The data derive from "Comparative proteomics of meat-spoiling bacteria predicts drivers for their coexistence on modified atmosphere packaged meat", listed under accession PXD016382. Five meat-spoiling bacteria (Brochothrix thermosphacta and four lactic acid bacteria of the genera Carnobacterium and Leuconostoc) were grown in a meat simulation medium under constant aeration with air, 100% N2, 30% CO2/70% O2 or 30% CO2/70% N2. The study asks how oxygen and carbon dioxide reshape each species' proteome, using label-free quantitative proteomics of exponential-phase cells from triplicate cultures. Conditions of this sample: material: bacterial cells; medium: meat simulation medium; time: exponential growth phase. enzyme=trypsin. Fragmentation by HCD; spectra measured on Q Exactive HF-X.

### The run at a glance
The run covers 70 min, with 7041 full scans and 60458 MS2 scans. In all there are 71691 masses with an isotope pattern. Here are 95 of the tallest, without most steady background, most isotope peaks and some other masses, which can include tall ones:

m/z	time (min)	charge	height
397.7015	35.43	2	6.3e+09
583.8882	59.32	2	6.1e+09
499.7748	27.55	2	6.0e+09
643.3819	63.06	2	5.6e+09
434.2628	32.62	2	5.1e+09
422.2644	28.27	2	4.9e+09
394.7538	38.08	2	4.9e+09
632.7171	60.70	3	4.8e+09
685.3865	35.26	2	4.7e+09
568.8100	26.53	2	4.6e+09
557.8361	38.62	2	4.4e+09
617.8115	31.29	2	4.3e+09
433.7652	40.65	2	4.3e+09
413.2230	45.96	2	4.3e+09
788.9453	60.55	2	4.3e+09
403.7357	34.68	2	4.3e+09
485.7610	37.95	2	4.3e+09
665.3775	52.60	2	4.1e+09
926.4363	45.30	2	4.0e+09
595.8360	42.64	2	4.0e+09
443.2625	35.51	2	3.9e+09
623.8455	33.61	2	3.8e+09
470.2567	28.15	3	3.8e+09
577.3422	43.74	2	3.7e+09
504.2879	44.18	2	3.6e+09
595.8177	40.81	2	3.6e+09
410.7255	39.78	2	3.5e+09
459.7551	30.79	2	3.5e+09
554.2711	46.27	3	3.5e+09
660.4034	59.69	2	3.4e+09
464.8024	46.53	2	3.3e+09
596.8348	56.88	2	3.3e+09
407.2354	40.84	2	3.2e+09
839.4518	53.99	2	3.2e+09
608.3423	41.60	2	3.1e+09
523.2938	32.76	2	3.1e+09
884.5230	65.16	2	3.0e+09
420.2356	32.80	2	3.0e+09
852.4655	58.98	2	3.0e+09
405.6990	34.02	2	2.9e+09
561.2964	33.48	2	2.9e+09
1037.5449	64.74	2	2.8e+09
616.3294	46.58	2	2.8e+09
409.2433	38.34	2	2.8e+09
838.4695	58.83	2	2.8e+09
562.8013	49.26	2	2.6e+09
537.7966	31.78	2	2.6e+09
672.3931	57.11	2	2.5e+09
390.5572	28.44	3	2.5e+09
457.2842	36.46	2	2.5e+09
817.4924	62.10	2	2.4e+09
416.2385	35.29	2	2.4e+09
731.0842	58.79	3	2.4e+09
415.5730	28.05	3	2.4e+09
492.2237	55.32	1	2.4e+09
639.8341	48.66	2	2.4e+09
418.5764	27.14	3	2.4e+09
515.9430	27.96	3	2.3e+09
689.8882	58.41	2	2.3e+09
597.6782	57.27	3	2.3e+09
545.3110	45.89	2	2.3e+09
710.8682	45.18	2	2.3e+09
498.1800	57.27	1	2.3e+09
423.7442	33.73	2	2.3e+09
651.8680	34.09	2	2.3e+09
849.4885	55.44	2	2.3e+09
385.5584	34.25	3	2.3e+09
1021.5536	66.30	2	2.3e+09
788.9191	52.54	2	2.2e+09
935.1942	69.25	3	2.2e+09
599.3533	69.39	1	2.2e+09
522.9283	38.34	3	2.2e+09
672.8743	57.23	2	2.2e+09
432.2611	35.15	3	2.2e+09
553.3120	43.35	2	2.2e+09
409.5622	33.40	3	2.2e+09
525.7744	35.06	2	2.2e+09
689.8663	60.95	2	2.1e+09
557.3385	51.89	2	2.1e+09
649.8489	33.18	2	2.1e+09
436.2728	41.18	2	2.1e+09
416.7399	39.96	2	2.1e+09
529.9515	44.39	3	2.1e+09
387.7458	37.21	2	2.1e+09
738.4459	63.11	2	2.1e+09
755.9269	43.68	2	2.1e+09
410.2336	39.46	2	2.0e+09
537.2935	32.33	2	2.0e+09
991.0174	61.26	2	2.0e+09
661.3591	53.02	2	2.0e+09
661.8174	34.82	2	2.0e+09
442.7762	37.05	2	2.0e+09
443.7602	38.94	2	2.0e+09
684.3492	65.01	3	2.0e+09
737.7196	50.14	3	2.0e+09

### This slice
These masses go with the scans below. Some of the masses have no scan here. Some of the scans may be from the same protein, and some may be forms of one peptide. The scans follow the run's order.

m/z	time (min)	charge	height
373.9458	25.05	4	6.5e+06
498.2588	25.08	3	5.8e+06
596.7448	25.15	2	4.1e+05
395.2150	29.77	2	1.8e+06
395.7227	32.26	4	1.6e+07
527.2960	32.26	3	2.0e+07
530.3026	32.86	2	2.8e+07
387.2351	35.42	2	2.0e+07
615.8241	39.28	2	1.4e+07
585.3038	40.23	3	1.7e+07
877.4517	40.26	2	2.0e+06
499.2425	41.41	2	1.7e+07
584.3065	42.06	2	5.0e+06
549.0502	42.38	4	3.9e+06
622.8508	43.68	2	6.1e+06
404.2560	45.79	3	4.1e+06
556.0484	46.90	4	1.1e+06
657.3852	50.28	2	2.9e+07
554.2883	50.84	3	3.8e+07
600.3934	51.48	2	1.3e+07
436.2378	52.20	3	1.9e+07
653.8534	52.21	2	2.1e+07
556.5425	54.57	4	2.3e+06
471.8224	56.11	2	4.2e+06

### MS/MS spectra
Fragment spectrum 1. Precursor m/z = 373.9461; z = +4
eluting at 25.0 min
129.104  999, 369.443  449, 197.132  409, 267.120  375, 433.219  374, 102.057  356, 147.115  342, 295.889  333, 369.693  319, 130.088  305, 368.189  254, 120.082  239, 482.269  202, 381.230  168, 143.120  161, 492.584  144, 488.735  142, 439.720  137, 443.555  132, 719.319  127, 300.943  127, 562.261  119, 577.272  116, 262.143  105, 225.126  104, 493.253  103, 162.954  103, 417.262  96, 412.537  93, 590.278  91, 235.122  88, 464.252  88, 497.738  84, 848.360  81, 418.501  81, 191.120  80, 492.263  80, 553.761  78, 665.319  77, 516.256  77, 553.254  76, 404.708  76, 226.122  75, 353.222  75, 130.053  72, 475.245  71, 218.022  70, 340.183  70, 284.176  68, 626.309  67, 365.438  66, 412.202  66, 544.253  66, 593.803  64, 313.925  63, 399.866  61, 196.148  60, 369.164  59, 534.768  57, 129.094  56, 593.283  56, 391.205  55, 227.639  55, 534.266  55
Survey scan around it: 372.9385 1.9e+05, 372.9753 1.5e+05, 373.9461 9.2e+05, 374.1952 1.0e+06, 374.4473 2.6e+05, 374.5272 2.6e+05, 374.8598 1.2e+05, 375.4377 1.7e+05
Ion assignments:
147.115  y1 +K
262.143  y2 +D
340.183  y5++ +RNF
404.708  y6++ +E
433.219  y7++ +G
497.738  y8++ +E
562.261  y9++ +E
626.309  y10++ +K
129.104  y1-H2O
130.088  y1-NH3
391.205  y3-H2O
488.735  y8-H2O++
553.254  y9-H2O++
225.126  b2-NH3
353.222  b3-NH3
482.269  b4-NH3
534.266  b9-NH3++
665.319  b11-NH3++
369.443  precursor-H2O++++
369.693  precursor-NH3++++
102.057  E immonium
120.082  F immonium
534.768  b9-NH3++ M+1
553.761  y9-H2O++ M+1
Possible identities:
  QLKEEGERNFDK, 0.99
Source protein: bis(5'-nucleosyl)-tetraphosphatase (symmetrical) (yqeK, A0A1D2LGG1)

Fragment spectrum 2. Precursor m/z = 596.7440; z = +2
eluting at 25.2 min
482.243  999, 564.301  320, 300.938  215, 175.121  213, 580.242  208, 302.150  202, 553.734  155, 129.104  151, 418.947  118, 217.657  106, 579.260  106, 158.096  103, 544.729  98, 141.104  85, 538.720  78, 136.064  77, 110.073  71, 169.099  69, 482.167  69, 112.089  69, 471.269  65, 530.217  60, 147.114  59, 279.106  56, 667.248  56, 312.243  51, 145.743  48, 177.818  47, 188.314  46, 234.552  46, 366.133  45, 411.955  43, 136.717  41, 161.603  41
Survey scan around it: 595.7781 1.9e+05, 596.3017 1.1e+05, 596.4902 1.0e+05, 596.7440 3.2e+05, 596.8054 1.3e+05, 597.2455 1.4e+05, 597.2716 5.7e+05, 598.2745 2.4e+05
Ion assignments: none
Possible identities: unassigned

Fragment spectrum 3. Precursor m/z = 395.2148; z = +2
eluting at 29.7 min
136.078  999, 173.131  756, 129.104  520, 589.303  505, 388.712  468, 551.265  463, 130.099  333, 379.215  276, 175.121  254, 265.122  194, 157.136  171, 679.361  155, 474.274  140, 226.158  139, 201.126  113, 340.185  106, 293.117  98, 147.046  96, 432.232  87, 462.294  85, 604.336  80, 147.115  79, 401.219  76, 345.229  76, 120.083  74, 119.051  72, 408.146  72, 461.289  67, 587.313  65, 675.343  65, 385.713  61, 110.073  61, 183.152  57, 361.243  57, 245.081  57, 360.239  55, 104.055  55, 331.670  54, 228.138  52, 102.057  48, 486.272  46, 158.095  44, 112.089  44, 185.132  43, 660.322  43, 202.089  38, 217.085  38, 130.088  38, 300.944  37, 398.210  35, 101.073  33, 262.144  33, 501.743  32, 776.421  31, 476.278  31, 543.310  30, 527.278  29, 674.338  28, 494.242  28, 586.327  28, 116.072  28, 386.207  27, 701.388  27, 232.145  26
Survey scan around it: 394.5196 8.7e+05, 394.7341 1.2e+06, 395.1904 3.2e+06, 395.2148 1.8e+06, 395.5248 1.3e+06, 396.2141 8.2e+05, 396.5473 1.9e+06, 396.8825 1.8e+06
Ion assignments:
175.121  y1 +R
345.229  y3 +AV
474.274  y4 +E
589.303  y5 +D
201.126  b2 +SL
158.095  y1-NH3
173.131  a2
386.207  precursor-H2O++
102.057  E immonium
112.089  R-NH3 immonium
Possible identities:
  SLDEAVR, 0.45
Source protein: bis(5'-nucleosyl)-tetraphosphatase (symmetrical) (yqeK, A0A1D2LGG1), if the peptide is right
Probable co-eluting peptide: YEDPKGDFGR (3+), giving y2 232.145, b2 293.117, y3 379.215, b3 408.146, y4 494.242, y5 551.265, y6 679.361, y7 776.421

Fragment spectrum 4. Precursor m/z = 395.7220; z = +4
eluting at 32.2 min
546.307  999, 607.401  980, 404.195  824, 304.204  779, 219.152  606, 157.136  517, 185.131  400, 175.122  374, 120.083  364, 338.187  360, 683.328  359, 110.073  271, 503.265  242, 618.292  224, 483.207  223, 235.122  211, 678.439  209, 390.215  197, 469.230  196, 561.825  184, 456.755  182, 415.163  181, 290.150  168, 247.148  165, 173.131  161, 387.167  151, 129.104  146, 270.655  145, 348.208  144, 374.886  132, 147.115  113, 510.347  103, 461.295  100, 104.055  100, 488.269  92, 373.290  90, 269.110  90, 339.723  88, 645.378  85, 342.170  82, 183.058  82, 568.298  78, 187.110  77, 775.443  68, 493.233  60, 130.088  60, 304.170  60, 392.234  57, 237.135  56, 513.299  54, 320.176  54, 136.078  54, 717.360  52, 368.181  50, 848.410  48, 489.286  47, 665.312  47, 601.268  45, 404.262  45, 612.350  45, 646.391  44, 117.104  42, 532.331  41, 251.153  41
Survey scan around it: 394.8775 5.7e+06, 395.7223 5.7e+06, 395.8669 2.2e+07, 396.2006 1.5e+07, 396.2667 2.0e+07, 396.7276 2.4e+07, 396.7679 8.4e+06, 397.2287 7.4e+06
Ion assignments:
175.122  y1 +R
775.443  y6
456.755  y7++ +H
513.299  y8++ +L
561.825  y9++ +P
374.886  y9+++
612.350  y10++ +T
110.073  H immonium
Possible identities:
  VQETPLHEELTKR, 0.90
Source protein: DNA-binding response regulator (liaR, A0A1D2LZD5)
Probable co-eluting peptide: TVHMVDVNDR (3+), giving y2 290.150, b3 338.187, y3 404.195, b4 469.230, y4 503.265, b5 568.298, y5 618.292, b6 683.328, y6 717.360, y7 848.410

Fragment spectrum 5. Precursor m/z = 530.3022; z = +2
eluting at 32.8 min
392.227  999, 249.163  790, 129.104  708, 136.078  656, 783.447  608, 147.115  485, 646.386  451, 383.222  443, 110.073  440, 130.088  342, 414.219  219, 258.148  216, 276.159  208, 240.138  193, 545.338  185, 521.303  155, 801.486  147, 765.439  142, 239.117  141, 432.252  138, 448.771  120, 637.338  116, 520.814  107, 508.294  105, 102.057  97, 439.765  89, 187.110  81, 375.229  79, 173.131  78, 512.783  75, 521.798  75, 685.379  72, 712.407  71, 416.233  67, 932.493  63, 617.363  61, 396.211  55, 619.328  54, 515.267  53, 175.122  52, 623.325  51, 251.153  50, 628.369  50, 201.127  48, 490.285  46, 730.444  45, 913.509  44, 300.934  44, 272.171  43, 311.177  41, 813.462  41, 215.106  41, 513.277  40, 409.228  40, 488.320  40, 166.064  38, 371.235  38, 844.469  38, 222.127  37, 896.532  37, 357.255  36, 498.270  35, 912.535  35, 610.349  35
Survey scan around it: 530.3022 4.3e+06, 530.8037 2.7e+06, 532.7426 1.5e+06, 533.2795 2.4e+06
Ion assignments:
147.115  y1 +K
276.159  y2 +E
375.229  y3 +V
432.252  y4 +G
545.338  y5 +L
646.386  y6 +T
783.447  y7 +H
392.227  y7++
896.532  y8 +I
448.771  y8++
414.219  b3 +YIH
515.267  b4 +T
685.379  b6 +LG
129.104  y1-H2O
130.088  y1-NH3
258.148  y2-H2O
628.369  y6-H2O
765.439  y7-H2O
383.222  y7-H2O++
439.765  y8-H2O++
396.211  b3-H2O
610.349  b5-H2O
249.163  a2
521.303  precursor-H2O++
239.117  internal-HT
251.153  internal-IH
371.235  internal-TLGV
409.228  internal-HTLG
102.057  E immonium
110.073  H immonium
136.078  Y immonium
Possible identities:
  YIHTLGVEK, 0.99
Source protein: bis(5'-nucleosyl)-tetraphosphatase (symmetrical) (yqeK, A0A1D2LGG1)

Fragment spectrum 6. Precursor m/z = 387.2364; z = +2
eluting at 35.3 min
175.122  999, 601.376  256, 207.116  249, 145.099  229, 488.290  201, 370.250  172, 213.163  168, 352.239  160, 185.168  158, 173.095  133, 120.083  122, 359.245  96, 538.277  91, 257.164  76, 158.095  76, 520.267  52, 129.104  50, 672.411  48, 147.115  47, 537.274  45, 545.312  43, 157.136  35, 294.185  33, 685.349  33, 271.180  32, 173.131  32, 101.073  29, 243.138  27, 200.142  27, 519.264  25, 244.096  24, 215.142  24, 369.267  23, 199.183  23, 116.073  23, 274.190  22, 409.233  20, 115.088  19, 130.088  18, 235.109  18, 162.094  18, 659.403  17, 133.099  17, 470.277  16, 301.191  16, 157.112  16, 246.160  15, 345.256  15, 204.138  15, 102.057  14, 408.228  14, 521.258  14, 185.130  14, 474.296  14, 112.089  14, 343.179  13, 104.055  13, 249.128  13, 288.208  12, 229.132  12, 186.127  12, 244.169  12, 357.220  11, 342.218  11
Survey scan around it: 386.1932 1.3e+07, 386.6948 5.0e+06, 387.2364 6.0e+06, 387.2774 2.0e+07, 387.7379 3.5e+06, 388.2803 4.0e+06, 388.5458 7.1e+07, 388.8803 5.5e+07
Ion assignments:
175.122  y1 +R
246.160  y2 +A
359.245  y3 +L
488.290  y4 +E
601.376  y5 +I
301.191  y5++
672.411  y6 +A
173.095  b2 +TA
157.112  y1-H2O
158.095  y1-NH3
229.132  y2-NH3
342.218  y3-NH3
470.277  y4-H2O
145.099  a2
157.136  internal-AI-CO
185.130  internal-AI
215.142  internal-IE-CO
243.138  internal-IE
102.057  E immonium
112.089  R-NH3 immonium
Possible identities:
  TAIELAR, 0.99
Source protein: bis(5'-nucleosyl)-tetraphosphatase (symmetrical) (yqeK, A0A1D2LGG1)

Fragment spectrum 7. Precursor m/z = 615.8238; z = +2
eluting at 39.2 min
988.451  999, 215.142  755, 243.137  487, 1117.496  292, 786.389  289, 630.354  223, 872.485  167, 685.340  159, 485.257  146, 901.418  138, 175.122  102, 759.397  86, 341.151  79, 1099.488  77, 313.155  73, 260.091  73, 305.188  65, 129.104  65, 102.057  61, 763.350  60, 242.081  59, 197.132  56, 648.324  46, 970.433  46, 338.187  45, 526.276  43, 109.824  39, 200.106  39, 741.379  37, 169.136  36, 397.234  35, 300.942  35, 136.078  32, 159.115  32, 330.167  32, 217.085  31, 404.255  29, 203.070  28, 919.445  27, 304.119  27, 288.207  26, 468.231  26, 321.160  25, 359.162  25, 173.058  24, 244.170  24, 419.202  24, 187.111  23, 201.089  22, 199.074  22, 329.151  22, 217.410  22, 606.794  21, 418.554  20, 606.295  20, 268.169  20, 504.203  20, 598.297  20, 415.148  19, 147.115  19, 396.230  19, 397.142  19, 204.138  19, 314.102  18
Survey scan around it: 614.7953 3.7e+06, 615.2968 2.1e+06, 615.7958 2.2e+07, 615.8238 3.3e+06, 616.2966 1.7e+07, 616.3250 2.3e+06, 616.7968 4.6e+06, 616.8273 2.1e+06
Ion assignments:
147.115  y1 +K
204.138  y2 +G
305.188  y3 +T
404.255  y4 +V
630.354  y6 +PE
759.397  y7 +E
872.485  y8 +L
173.058  b2 +GD
260.091  b3 +S
359.162  b4 +V
129.104  y1-H2O
187.111  y2-NH3
242.081  b3-H2O
341.151  b4-H2O
102.057  E immonium
Possible identities:
  GDSVLEPEVTGK, 0.99
Source protein: DNA-binding response regulator (liaR, A0A1D2LZD5)
Probable co-eluting peptide: IESDTAEFYR (2+), giving y1 175.122, b2 243.137, y2 338.187, y3 485.257, y5 685.340, y6 786.389, y7 901.418, y8 988.451, y9 1117.496

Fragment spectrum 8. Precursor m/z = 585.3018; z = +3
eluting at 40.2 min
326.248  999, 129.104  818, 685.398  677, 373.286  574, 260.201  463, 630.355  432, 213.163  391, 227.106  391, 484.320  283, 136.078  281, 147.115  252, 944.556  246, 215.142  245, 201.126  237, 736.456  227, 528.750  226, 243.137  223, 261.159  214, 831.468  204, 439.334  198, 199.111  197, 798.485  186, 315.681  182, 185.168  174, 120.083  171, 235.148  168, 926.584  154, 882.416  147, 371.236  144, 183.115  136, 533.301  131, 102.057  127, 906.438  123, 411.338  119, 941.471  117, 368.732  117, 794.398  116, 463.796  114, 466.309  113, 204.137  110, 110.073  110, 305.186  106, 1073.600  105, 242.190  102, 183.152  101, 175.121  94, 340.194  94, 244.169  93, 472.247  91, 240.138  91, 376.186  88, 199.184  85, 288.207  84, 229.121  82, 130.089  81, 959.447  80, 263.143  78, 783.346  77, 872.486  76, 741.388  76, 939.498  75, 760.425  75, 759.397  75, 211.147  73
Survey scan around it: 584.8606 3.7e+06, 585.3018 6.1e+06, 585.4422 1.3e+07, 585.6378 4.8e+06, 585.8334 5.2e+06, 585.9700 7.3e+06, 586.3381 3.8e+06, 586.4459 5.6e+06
Relative to scan 7, this peptide measures about 523.25 Da heavier. Shared peaks include scan 7's y1, y2, y3, y6, y7 and y8. Moved by the same mass: that scan's b3 to 783.346 (b7 here), b4 to 882.416 (b8 here).
Ion assignments:
147.115  y1 +K
204.137  y2 +G
305.186  y3 +T
533.301  y5 +EV
630.355  y6 +P
315.681  y6++
759.397  y7 +E
872.486  y8 +L
783.346  b7
882.416  b8 +V
129.104  y1-H2O
130.089  y1-NH3
741.388  y7-H2O
102.057  E immonium
136.078  Y immonium
Possible identities:
  MTYKGDSVLEPEVTGK, 0.99
Source protein: DNA-binding response regulator (liaR, A0A1D2LZD5)
Probable co-eluting peptide: IEKLPLVDNK (2+), giving b2 243.137, y2 261.159, b3 371.236, y3 376.186, b4 484.320, y6 685.398, y7 798.485, y8 926.584

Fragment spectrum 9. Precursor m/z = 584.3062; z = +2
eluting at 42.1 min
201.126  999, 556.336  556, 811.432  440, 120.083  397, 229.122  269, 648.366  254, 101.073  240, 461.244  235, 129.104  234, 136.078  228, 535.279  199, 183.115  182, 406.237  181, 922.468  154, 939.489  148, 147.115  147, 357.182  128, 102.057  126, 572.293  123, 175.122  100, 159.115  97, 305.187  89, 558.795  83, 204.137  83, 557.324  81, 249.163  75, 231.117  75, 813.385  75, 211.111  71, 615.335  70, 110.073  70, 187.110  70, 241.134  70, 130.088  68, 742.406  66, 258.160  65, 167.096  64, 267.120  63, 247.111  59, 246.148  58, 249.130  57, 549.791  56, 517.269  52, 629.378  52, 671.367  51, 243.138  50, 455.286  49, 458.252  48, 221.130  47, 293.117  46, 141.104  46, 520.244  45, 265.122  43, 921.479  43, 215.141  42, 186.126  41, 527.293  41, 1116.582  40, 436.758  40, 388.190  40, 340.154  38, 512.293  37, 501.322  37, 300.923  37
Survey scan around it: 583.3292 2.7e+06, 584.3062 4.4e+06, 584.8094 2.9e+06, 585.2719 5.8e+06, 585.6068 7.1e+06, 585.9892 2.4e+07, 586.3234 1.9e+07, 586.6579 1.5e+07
Ion assignments:
147.115  y1 +K
204.137  y2 +G
305.187  y3 +T
406.237  y4 +T
535.279  y5 +E
648.366  y6 +L
811.432  y7 +Y
939.489  y8 +Q
229.122  b2 +DL
357.182  b3 +Q
520.244  b4 +Y
129.104  y1-H2O
130.088  y1-NH3
186.126  y2-H2O
187.110  y2-NH3
517.269  y5-H2O
921.479  y8-H2O
922.468  y8-NH3
461.244  y8-H2O++
211.111  b2-H2O
340.154  b3-NH3
201.126  a2
215.141  internal-LE-CO
243.138  internal-LE
101.073  Q immonium
102.057  E immonium
136.078  Y immonium
Possible identities:
  DLQYLETTGK, 0.99
Source protein: DeoR/GlpR transcriptional regulator (CNY62_04045, A0A1D2K4F0)

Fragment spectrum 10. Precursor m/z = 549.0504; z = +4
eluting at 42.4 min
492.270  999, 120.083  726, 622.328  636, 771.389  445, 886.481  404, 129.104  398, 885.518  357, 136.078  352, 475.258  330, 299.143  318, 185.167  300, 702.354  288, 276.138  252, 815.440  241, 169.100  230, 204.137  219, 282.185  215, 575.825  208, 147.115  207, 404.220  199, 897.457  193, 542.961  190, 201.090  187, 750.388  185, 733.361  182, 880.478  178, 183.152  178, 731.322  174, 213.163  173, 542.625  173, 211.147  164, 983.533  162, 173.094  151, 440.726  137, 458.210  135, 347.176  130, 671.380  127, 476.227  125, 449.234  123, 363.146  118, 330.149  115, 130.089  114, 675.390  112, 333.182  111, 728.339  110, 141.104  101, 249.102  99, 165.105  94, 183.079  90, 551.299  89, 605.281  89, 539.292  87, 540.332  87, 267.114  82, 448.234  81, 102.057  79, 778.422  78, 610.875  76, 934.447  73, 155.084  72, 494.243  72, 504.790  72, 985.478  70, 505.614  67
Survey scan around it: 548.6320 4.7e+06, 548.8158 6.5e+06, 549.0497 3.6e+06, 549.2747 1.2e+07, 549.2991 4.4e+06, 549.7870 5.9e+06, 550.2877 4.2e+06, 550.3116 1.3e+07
Ion assignments:
880.478  y7
504.790  y8++ +K
675.390  y11++ +ELV
731.322  b6
Possible identities:
  MNREEALELVKPHLTEQR, 0.60
Source protein: bis(5'-nucleosyl)-tetraphosphatase (symmetrical) (yqeK, A0A1D2LGG1), if the peptide is right

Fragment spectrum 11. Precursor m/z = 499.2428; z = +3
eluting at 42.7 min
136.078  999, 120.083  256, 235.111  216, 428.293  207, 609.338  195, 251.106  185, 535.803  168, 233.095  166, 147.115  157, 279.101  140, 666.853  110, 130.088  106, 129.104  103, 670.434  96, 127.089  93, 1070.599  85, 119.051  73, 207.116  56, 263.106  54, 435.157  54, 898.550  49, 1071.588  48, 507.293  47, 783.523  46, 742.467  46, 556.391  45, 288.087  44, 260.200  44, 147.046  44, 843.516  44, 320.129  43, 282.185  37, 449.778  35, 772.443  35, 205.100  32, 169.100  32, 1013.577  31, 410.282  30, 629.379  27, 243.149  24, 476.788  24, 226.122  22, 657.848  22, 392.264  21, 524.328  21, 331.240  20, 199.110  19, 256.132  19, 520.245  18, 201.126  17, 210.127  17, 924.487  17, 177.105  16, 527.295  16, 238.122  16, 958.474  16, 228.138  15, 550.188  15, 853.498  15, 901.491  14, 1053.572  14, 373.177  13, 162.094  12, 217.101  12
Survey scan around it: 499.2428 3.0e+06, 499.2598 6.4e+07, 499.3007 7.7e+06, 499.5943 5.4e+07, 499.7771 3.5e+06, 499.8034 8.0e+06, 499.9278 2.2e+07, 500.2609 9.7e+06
Ion assignments: none
Possible identities: not identified

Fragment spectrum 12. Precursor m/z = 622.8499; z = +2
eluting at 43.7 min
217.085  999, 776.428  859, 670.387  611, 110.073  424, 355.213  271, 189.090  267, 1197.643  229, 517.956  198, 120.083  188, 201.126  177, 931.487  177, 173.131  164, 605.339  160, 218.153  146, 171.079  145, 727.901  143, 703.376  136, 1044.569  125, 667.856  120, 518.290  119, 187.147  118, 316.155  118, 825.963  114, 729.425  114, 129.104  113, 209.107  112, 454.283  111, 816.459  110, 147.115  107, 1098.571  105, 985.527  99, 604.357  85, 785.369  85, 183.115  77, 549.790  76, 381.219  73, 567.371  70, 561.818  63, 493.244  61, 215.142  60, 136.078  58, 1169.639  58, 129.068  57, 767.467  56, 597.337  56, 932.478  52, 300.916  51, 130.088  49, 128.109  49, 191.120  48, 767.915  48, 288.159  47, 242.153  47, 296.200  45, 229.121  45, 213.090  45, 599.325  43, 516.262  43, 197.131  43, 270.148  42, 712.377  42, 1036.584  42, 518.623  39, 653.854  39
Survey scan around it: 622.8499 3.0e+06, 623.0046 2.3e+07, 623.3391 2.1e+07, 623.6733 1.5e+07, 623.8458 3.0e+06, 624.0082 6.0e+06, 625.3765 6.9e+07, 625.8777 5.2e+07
Ion assignments:
147.115  y1 +K
729.425  y7
816.459  y8 +S
931.487  y9 +D
1044.569  y10 +L
201.126  b2 +VT
129.104  y1-H2O
130.088  y1-NH3
183.115  b2-H2O
296.200  b3-H2O
173.131  a2
Possible identities:
  VTLDSPTAALEK, 0.90
Source protein: Regulatory protein YycH domain-containing protein (CNY62_05435, A0A291KFQ8)
Probable co-eluting peptide: TDVPDFRPGDTVIVHAK (3+), giving b2 217.085, y2 218.153, b3 316.155, y3 355.213, y4 454.283, y5 567.371

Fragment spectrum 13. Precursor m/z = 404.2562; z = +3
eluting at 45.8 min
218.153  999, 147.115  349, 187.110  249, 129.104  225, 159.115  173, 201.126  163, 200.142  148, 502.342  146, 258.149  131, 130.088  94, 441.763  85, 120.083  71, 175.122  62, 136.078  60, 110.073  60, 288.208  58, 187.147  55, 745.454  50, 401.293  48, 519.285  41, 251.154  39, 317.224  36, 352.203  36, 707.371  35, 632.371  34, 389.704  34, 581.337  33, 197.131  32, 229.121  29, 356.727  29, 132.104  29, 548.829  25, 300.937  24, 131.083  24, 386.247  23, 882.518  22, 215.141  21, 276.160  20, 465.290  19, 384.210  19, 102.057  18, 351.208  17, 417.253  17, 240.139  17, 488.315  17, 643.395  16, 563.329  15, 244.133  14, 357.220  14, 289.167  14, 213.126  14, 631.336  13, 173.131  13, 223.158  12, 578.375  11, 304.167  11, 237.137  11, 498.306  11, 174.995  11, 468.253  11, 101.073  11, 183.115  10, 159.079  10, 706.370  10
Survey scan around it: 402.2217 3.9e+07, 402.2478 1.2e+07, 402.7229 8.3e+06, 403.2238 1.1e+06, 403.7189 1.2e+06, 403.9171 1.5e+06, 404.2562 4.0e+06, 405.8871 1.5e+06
Ion assignments:
147.115  y1 +K
276.160  y2 +E
519.285  y5 +SGV
632.371  y6 +I
745.454  y7 +L
882.518  y8 +H
441.763  y8++
498.306  y9++ +L
548.829  y10++ +T
215.141  b2 +IT
465.290  b4 +LH
578.375  b5 +L
129.104  y1-H2O
130.088  y1-NH3
258.149  y2-H2O
357.220  y3-H2O
197.131  b2-H2O
187.147  a2
244.133  internal-SGV
352.203  internal-TLH
102.057  E immonium
110.073  H immonium
Possible identities:
  ITLHLISGVEK picked at isotope +1, 0.90
Source protein: DeoR/GlpR transcriptional regulator (CNY62_04045, A0A1D2K4F0)

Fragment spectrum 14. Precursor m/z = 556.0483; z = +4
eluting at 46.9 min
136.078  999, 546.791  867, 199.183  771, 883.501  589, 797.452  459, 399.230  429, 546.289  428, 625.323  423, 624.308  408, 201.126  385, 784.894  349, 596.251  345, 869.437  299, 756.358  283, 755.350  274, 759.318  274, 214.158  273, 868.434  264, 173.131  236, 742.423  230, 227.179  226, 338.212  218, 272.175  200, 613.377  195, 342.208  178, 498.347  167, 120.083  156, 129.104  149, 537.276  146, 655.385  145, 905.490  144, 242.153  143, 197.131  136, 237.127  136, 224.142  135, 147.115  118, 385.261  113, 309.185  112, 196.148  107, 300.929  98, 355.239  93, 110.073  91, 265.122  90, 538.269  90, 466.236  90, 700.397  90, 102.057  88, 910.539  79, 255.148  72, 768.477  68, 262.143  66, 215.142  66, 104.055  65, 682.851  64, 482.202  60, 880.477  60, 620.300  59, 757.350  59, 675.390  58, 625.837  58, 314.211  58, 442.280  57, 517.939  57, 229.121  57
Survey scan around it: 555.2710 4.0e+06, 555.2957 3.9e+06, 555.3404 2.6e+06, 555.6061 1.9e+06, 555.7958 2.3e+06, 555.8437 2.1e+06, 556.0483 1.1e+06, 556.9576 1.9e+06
Ion assignments: none
Possible identities: not identified

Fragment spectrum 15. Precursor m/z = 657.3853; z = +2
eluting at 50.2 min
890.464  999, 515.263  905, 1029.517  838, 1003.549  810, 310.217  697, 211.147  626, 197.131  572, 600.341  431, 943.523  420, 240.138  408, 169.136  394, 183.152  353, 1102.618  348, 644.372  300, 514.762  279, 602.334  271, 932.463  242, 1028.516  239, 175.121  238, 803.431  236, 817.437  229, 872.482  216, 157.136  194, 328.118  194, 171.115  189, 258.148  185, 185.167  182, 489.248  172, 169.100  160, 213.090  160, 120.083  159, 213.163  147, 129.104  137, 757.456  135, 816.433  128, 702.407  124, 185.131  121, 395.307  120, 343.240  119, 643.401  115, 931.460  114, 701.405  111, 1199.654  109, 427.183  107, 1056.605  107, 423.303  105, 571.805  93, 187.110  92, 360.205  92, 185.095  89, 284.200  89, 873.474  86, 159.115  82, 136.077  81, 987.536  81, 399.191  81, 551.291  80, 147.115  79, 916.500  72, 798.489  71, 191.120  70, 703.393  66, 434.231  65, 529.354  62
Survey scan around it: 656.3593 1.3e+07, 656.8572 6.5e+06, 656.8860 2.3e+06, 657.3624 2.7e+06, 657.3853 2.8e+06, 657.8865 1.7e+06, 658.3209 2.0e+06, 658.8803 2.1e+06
Ion assignments:
147.115  y1 +K
434.231  y4 +SEA
644.372  y6 +PL
757.456  y7 +L
872.482  y8 +D
943.523  y9 +A
1056.605  y10 +I
187.110  b2 +VS
258.148  b3 +A
129.104  y1-H2O
169.100  b2-H2O
240.138  b3-H2O
159.115  a2
Possible identities:
  VSAIADLPLSEAK, 0.90
  LPVISC[Carbamidomethyl]NGALIR picked at isotope +1, 0.05
The evidence is split between these peptides.
Source protein: Regulatory protein YycH domain-containing protein (CNY62_05435, A0A291KFQ8)
Probable co-eluting peptide: LGLPDDVIENAR (2+), giving b2 171.115, y1 175.121, b3 284.200, y3 360.205, y4 489.248, y5 602.334, y6 701.405, y7 816.433, y8 931.460, y9 1028.516

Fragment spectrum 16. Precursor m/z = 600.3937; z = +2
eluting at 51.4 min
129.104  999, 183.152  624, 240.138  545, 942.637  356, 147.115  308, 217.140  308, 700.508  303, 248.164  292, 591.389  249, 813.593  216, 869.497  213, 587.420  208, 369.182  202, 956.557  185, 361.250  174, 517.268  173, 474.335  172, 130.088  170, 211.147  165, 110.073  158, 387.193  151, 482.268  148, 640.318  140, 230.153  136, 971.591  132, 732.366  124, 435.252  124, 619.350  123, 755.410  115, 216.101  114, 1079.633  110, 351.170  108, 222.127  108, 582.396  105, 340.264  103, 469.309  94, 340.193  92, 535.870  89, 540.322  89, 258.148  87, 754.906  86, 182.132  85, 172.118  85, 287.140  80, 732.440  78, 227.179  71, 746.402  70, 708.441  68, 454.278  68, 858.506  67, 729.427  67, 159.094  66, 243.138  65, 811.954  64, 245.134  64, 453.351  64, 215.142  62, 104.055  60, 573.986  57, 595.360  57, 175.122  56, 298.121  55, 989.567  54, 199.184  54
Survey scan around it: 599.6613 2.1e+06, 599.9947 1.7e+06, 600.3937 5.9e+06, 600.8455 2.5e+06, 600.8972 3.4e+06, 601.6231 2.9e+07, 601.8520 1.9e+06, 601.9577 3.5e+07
Ion assignments:
147.115  y1 +K
248.164  y2 +T
361.250  y3 +I
474.335  y4 +L
587.420  y5 +L
700.508  y6 +L
813.593  y7 +I
942.637  y8 +E
535.870  y9++ +K
258.148  b2 +EK
387.193  b3 +E
129.104  y1-H2O
130.088  y1-NH3
240.138  b2-H2O
369.182  b3-H2O
482.268  b4-H2O
708.441  b6-H2O
230.153  a2
591.389  precursor-H2O++
340.264  internal-ILL
453.351  internal-ILLL
469.309  internal-EILL
Possible identities:
  EKEILLLITK, 0.99
Source protein: DNA-binding response regulator (liaR, A0A1D2LZD5)

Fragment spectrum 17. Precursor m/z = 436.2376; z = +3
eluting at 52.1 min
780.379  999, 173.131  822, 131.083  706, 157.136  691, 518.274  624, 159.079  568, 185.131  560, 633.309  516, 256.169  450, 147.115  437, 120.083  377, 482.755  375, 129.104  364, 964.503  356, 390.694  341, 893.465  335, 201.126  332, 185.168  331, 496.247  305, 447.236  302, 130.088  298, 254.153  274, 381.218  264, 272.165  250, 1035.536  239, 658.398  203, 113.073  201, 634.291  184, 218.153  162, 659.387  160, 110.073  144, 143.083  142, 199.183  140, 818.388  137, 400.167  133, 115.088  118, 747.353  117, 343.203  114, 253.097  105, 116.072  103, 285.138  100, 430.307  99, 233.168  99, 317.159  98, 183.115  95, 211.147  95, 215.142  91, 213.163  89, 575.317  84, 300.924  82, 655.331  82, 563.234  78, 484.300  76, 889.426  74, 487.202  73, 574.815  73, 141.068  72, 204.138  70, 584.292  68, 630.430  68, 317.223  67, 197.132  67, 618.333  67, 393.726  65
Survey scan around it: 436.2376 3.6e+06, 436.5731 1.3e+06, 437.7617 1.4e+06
Ion assignments:
147.115  y1 +K
218.153  y2 +A
381.218  y3 +Y
496.247  y4 +D
633.309  y5 +H
317.159  y5++
780.379  y6 +F
390.694  y6++
893.465  y7 +I
447.236  y7++
964.503  y8 +A
482.755  y8++
1035.536  y9 +A
518.274  y9++
574.815  y10++ +L
618.333  y11++ +S
159.079  b2 +AS
272.165  b3 +L
343.203  b4 +A
129.104  y1-H2O
130.088  y1-NH3
201.126  y2-NH3
141.068  b2-H2O
254.153  b3-H2O
131.083  a2
115.088  internal-AA-CO
143.083  internal-AA
157.136  internal-LA-CO
185.131  internal-LA
253.097  internal-HD
256.169  internal-LAA
285.138  internal-FH
400.167  internal-FHD
487.202  internal-HDYA
563.234  internal-FHDY
110.073  H immonium
120.083  F immonium
575.317  y10++ M+1
Possible identities:
  ASLAAIFHDYAK, 0.99
Source protein: bis(5'-nucleosyl)-tetraphosphatase (symmetrical) (yqeK, A0A1D2LGG1)

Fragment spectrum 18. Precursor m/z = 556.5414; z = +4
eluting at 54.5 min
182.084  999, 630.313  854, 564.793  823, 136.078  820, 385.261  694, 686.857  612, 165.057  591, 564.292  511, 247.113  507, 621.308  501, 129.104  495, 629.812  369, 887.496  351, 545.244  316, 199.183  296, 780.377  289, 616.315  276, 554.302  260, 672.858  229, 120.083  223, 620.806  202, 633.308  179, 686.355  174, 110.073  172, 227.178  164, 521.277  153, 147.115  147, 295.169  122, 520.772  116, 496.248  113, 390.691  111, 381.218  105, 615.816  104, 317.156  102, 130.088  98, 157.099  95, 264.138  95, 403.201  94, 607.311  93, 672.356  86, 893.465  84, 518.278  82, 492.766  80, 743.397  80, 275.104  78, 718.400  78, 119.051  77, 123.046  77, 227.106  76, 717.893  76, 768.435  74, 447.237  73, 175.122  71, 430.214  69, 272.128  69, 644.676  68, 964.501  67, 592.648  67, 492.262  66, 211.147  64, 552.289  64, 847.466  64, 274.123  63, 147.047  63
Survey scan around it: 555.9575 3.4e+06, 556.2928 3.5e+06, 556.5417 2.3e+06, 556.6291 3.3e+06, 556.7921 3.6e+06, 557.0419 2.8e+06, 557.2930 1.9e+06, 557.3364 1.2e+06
Compared with scan 17, the neutral mass is about 916.45 Da heavier. Recurring here: scan 17's y5, y5++, y6, y6++, y7, y7++, y8 and y9++.
Ion assignments:
147.115  y1 +K
381.218  y3 +YA
496.248  y4 +D
633.308  y5 +H
317.156  y5++
780.377  y6 +F
390.691  y6++
893.465  y7 +I
447.237  y7++
964.501  y8 +A
518.278  y9++ +A
717.893  y13++
554.302  y15+++ +PE
592.648  y16+++ +D
644.676  y18+++ +GV
129.104  y1-H2O
130.088  y1-NH3
274.123  b2-H2O
275.104  b2-NH3
430.214  b4-H2O
545.244  b5-H2O
264.138  a2
552.289  precursor-NH3++++
272.128  internal-GVD
110.073  H immonium
120.083  F immonium
136.078  Y immonium
718.400  y13++ M+1
Possible identities:
  QYGVDPEKASLAAIFHDYAK, 0.99
Source protein: bis(5'-nucleosyl)-tetraphosphatase (symmetrical) (yqeK, A0A1D2LGG1)

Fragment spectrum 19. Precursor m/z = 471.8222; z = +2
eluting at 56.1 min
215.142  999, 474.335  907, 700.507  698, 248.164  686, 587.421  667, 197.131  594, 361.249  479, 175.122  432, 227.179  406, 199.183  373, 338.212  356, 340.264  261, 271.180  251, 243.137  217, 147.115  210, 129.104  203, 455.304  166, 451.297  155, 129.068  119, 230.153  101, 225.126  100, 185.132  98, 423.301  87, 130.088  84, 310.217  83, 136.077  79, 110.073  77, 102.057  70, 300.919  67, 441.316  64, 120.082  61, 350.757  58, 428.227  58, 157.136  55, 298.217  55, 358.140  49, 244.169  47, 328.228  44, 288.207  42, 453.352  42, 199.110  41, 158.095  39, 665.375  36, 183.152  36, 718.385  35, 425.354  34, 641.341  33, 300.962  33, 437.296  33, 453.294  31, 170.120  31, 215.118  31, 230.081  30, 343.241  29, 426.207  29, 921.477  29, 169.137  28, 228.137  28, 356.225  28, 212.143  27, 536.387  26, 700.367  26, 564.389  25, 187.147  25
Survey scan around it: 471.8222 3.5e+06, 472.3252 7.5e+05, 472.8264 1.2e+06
Relative to scan 16, the neutral mass is about 257.14 Da lighter. The peaks in common include scan 16's y1, y2, y3, y4, y5 and y6.
Ion assignments:
147.115  y1 +K
248.164  y2 +T
361.249  y3 +I
474.335  y4 +L
587.421  y5 +L
700.507  y6 +L
350.757  y6++
243.137  b2 +EI
356.225  b3 +L
129.104  y1-H2O
130.088  y1-NH3
230.153  y2-H2O
343.241  y3-H2O
225.126  b2-H2O
338.212  b3-H2O
451.297  b4-H2O
564.389  b5-H2O
102.057  a1
215.142  a2
328.228  a3
199.183  internal-IL-CO
227.179  internal-IL
340.264  internal-ILL
441.316  internal-LLIT
453.352  internal-ILLL
Possible identities:
  EILLLITK, 0.95
Source protein: DNA-binding response regulator (liaR, A0A1D2LZD5)

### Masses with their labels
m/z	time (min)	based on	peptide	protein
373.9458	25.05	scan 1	QLKEEGERNFDK	yqeK
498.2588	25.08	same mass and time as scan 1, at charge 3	QLKEEGERNFDK	yqeK
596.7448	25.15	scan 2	unassigned	-
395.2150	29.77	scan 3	SLDEAVR (only a guess)	yqeK, if the peptide is right
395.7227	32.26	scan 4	VQETPLHEELTKR	liaR
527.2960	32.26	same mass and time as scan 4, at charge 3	VQETPLHEELTKR	liaR
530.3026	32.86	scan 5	YIHTLGVEK	yqeK
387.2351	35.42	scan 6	TAIELAR	yqeK
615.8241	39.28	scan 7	GDSVLEPEVTGK	liaR
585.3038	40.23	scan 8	MTYKGDSVLEPEVTGK	liaR
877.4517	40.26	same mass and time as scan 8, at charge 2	MTYKGDSVLEPEVTGK	liaR
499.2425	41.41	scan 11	unassigned	-
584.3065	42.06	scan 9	DLQYLETTGK	DeoR/GlpR transcriptional regulator (A0A1D2K4F0)
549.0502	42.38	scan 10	MNREEALELVKPHLTEQR (uncertain)	yqeK, if the peptide is right
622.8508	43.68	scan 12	VTLDSPTAALEK	Regulatory protein YycH domain-containing protein (A0A291KFQ8)
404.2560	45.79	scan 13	ITLHLISGVEK picked at isotope +1	DeoR/GlpR transcriptional regulator (A0A1D2K4F0)
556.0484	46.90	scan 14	unassigned	-
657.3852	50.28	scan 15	VSAIADLPLSEAK	Regulatory protein YycH domain-containing protein (A0A291KFQ8)
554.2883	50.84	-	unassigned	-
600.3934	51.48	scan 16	EKEILLLITK	liaR
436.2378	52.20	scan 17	ASLAAIFHDYAK	yqeK
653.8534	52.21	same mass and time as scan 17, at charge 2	ASLAAIFHDYAK	yqeK
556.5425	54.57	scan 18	QYGVDPEKASLAAIFHDYAK	yqeK
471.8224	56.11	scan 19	EILLLITK	liaR

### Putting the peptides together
- Scans 1, 5, 6, 17 and 18: 5 peptides of bis(5'-nucleosyl)-tetraphosphatase (symmetrical) (yqeK, A0A1D2LGG1). These scans cover residues 19-54 and 185-196 of its 196 residues. Scans 3 and 10 may belong here too.
- Scans 4, 7, 8, 16 and 19: 5 peptides of DNA-binding response regulator (liaR, A0A1D2LZD5). These scans cover residues 117-132 and 140-162 of its 210 residues.
- Scans 9 and 13: 2 peptides of DeoR/GlpR transcriptional regulator (CNY62_04045, A0A1D2K4F0). These scans cover residues 39-48 and 78-88 of its 185 residues.
- Scans 12 and 15: 2 peptides of Regulatory protein YycH domain-containing protein (CNY62_05435, A0A291KFQ8). These scans cover residues 167-179 and 367-378 of its 426 residues.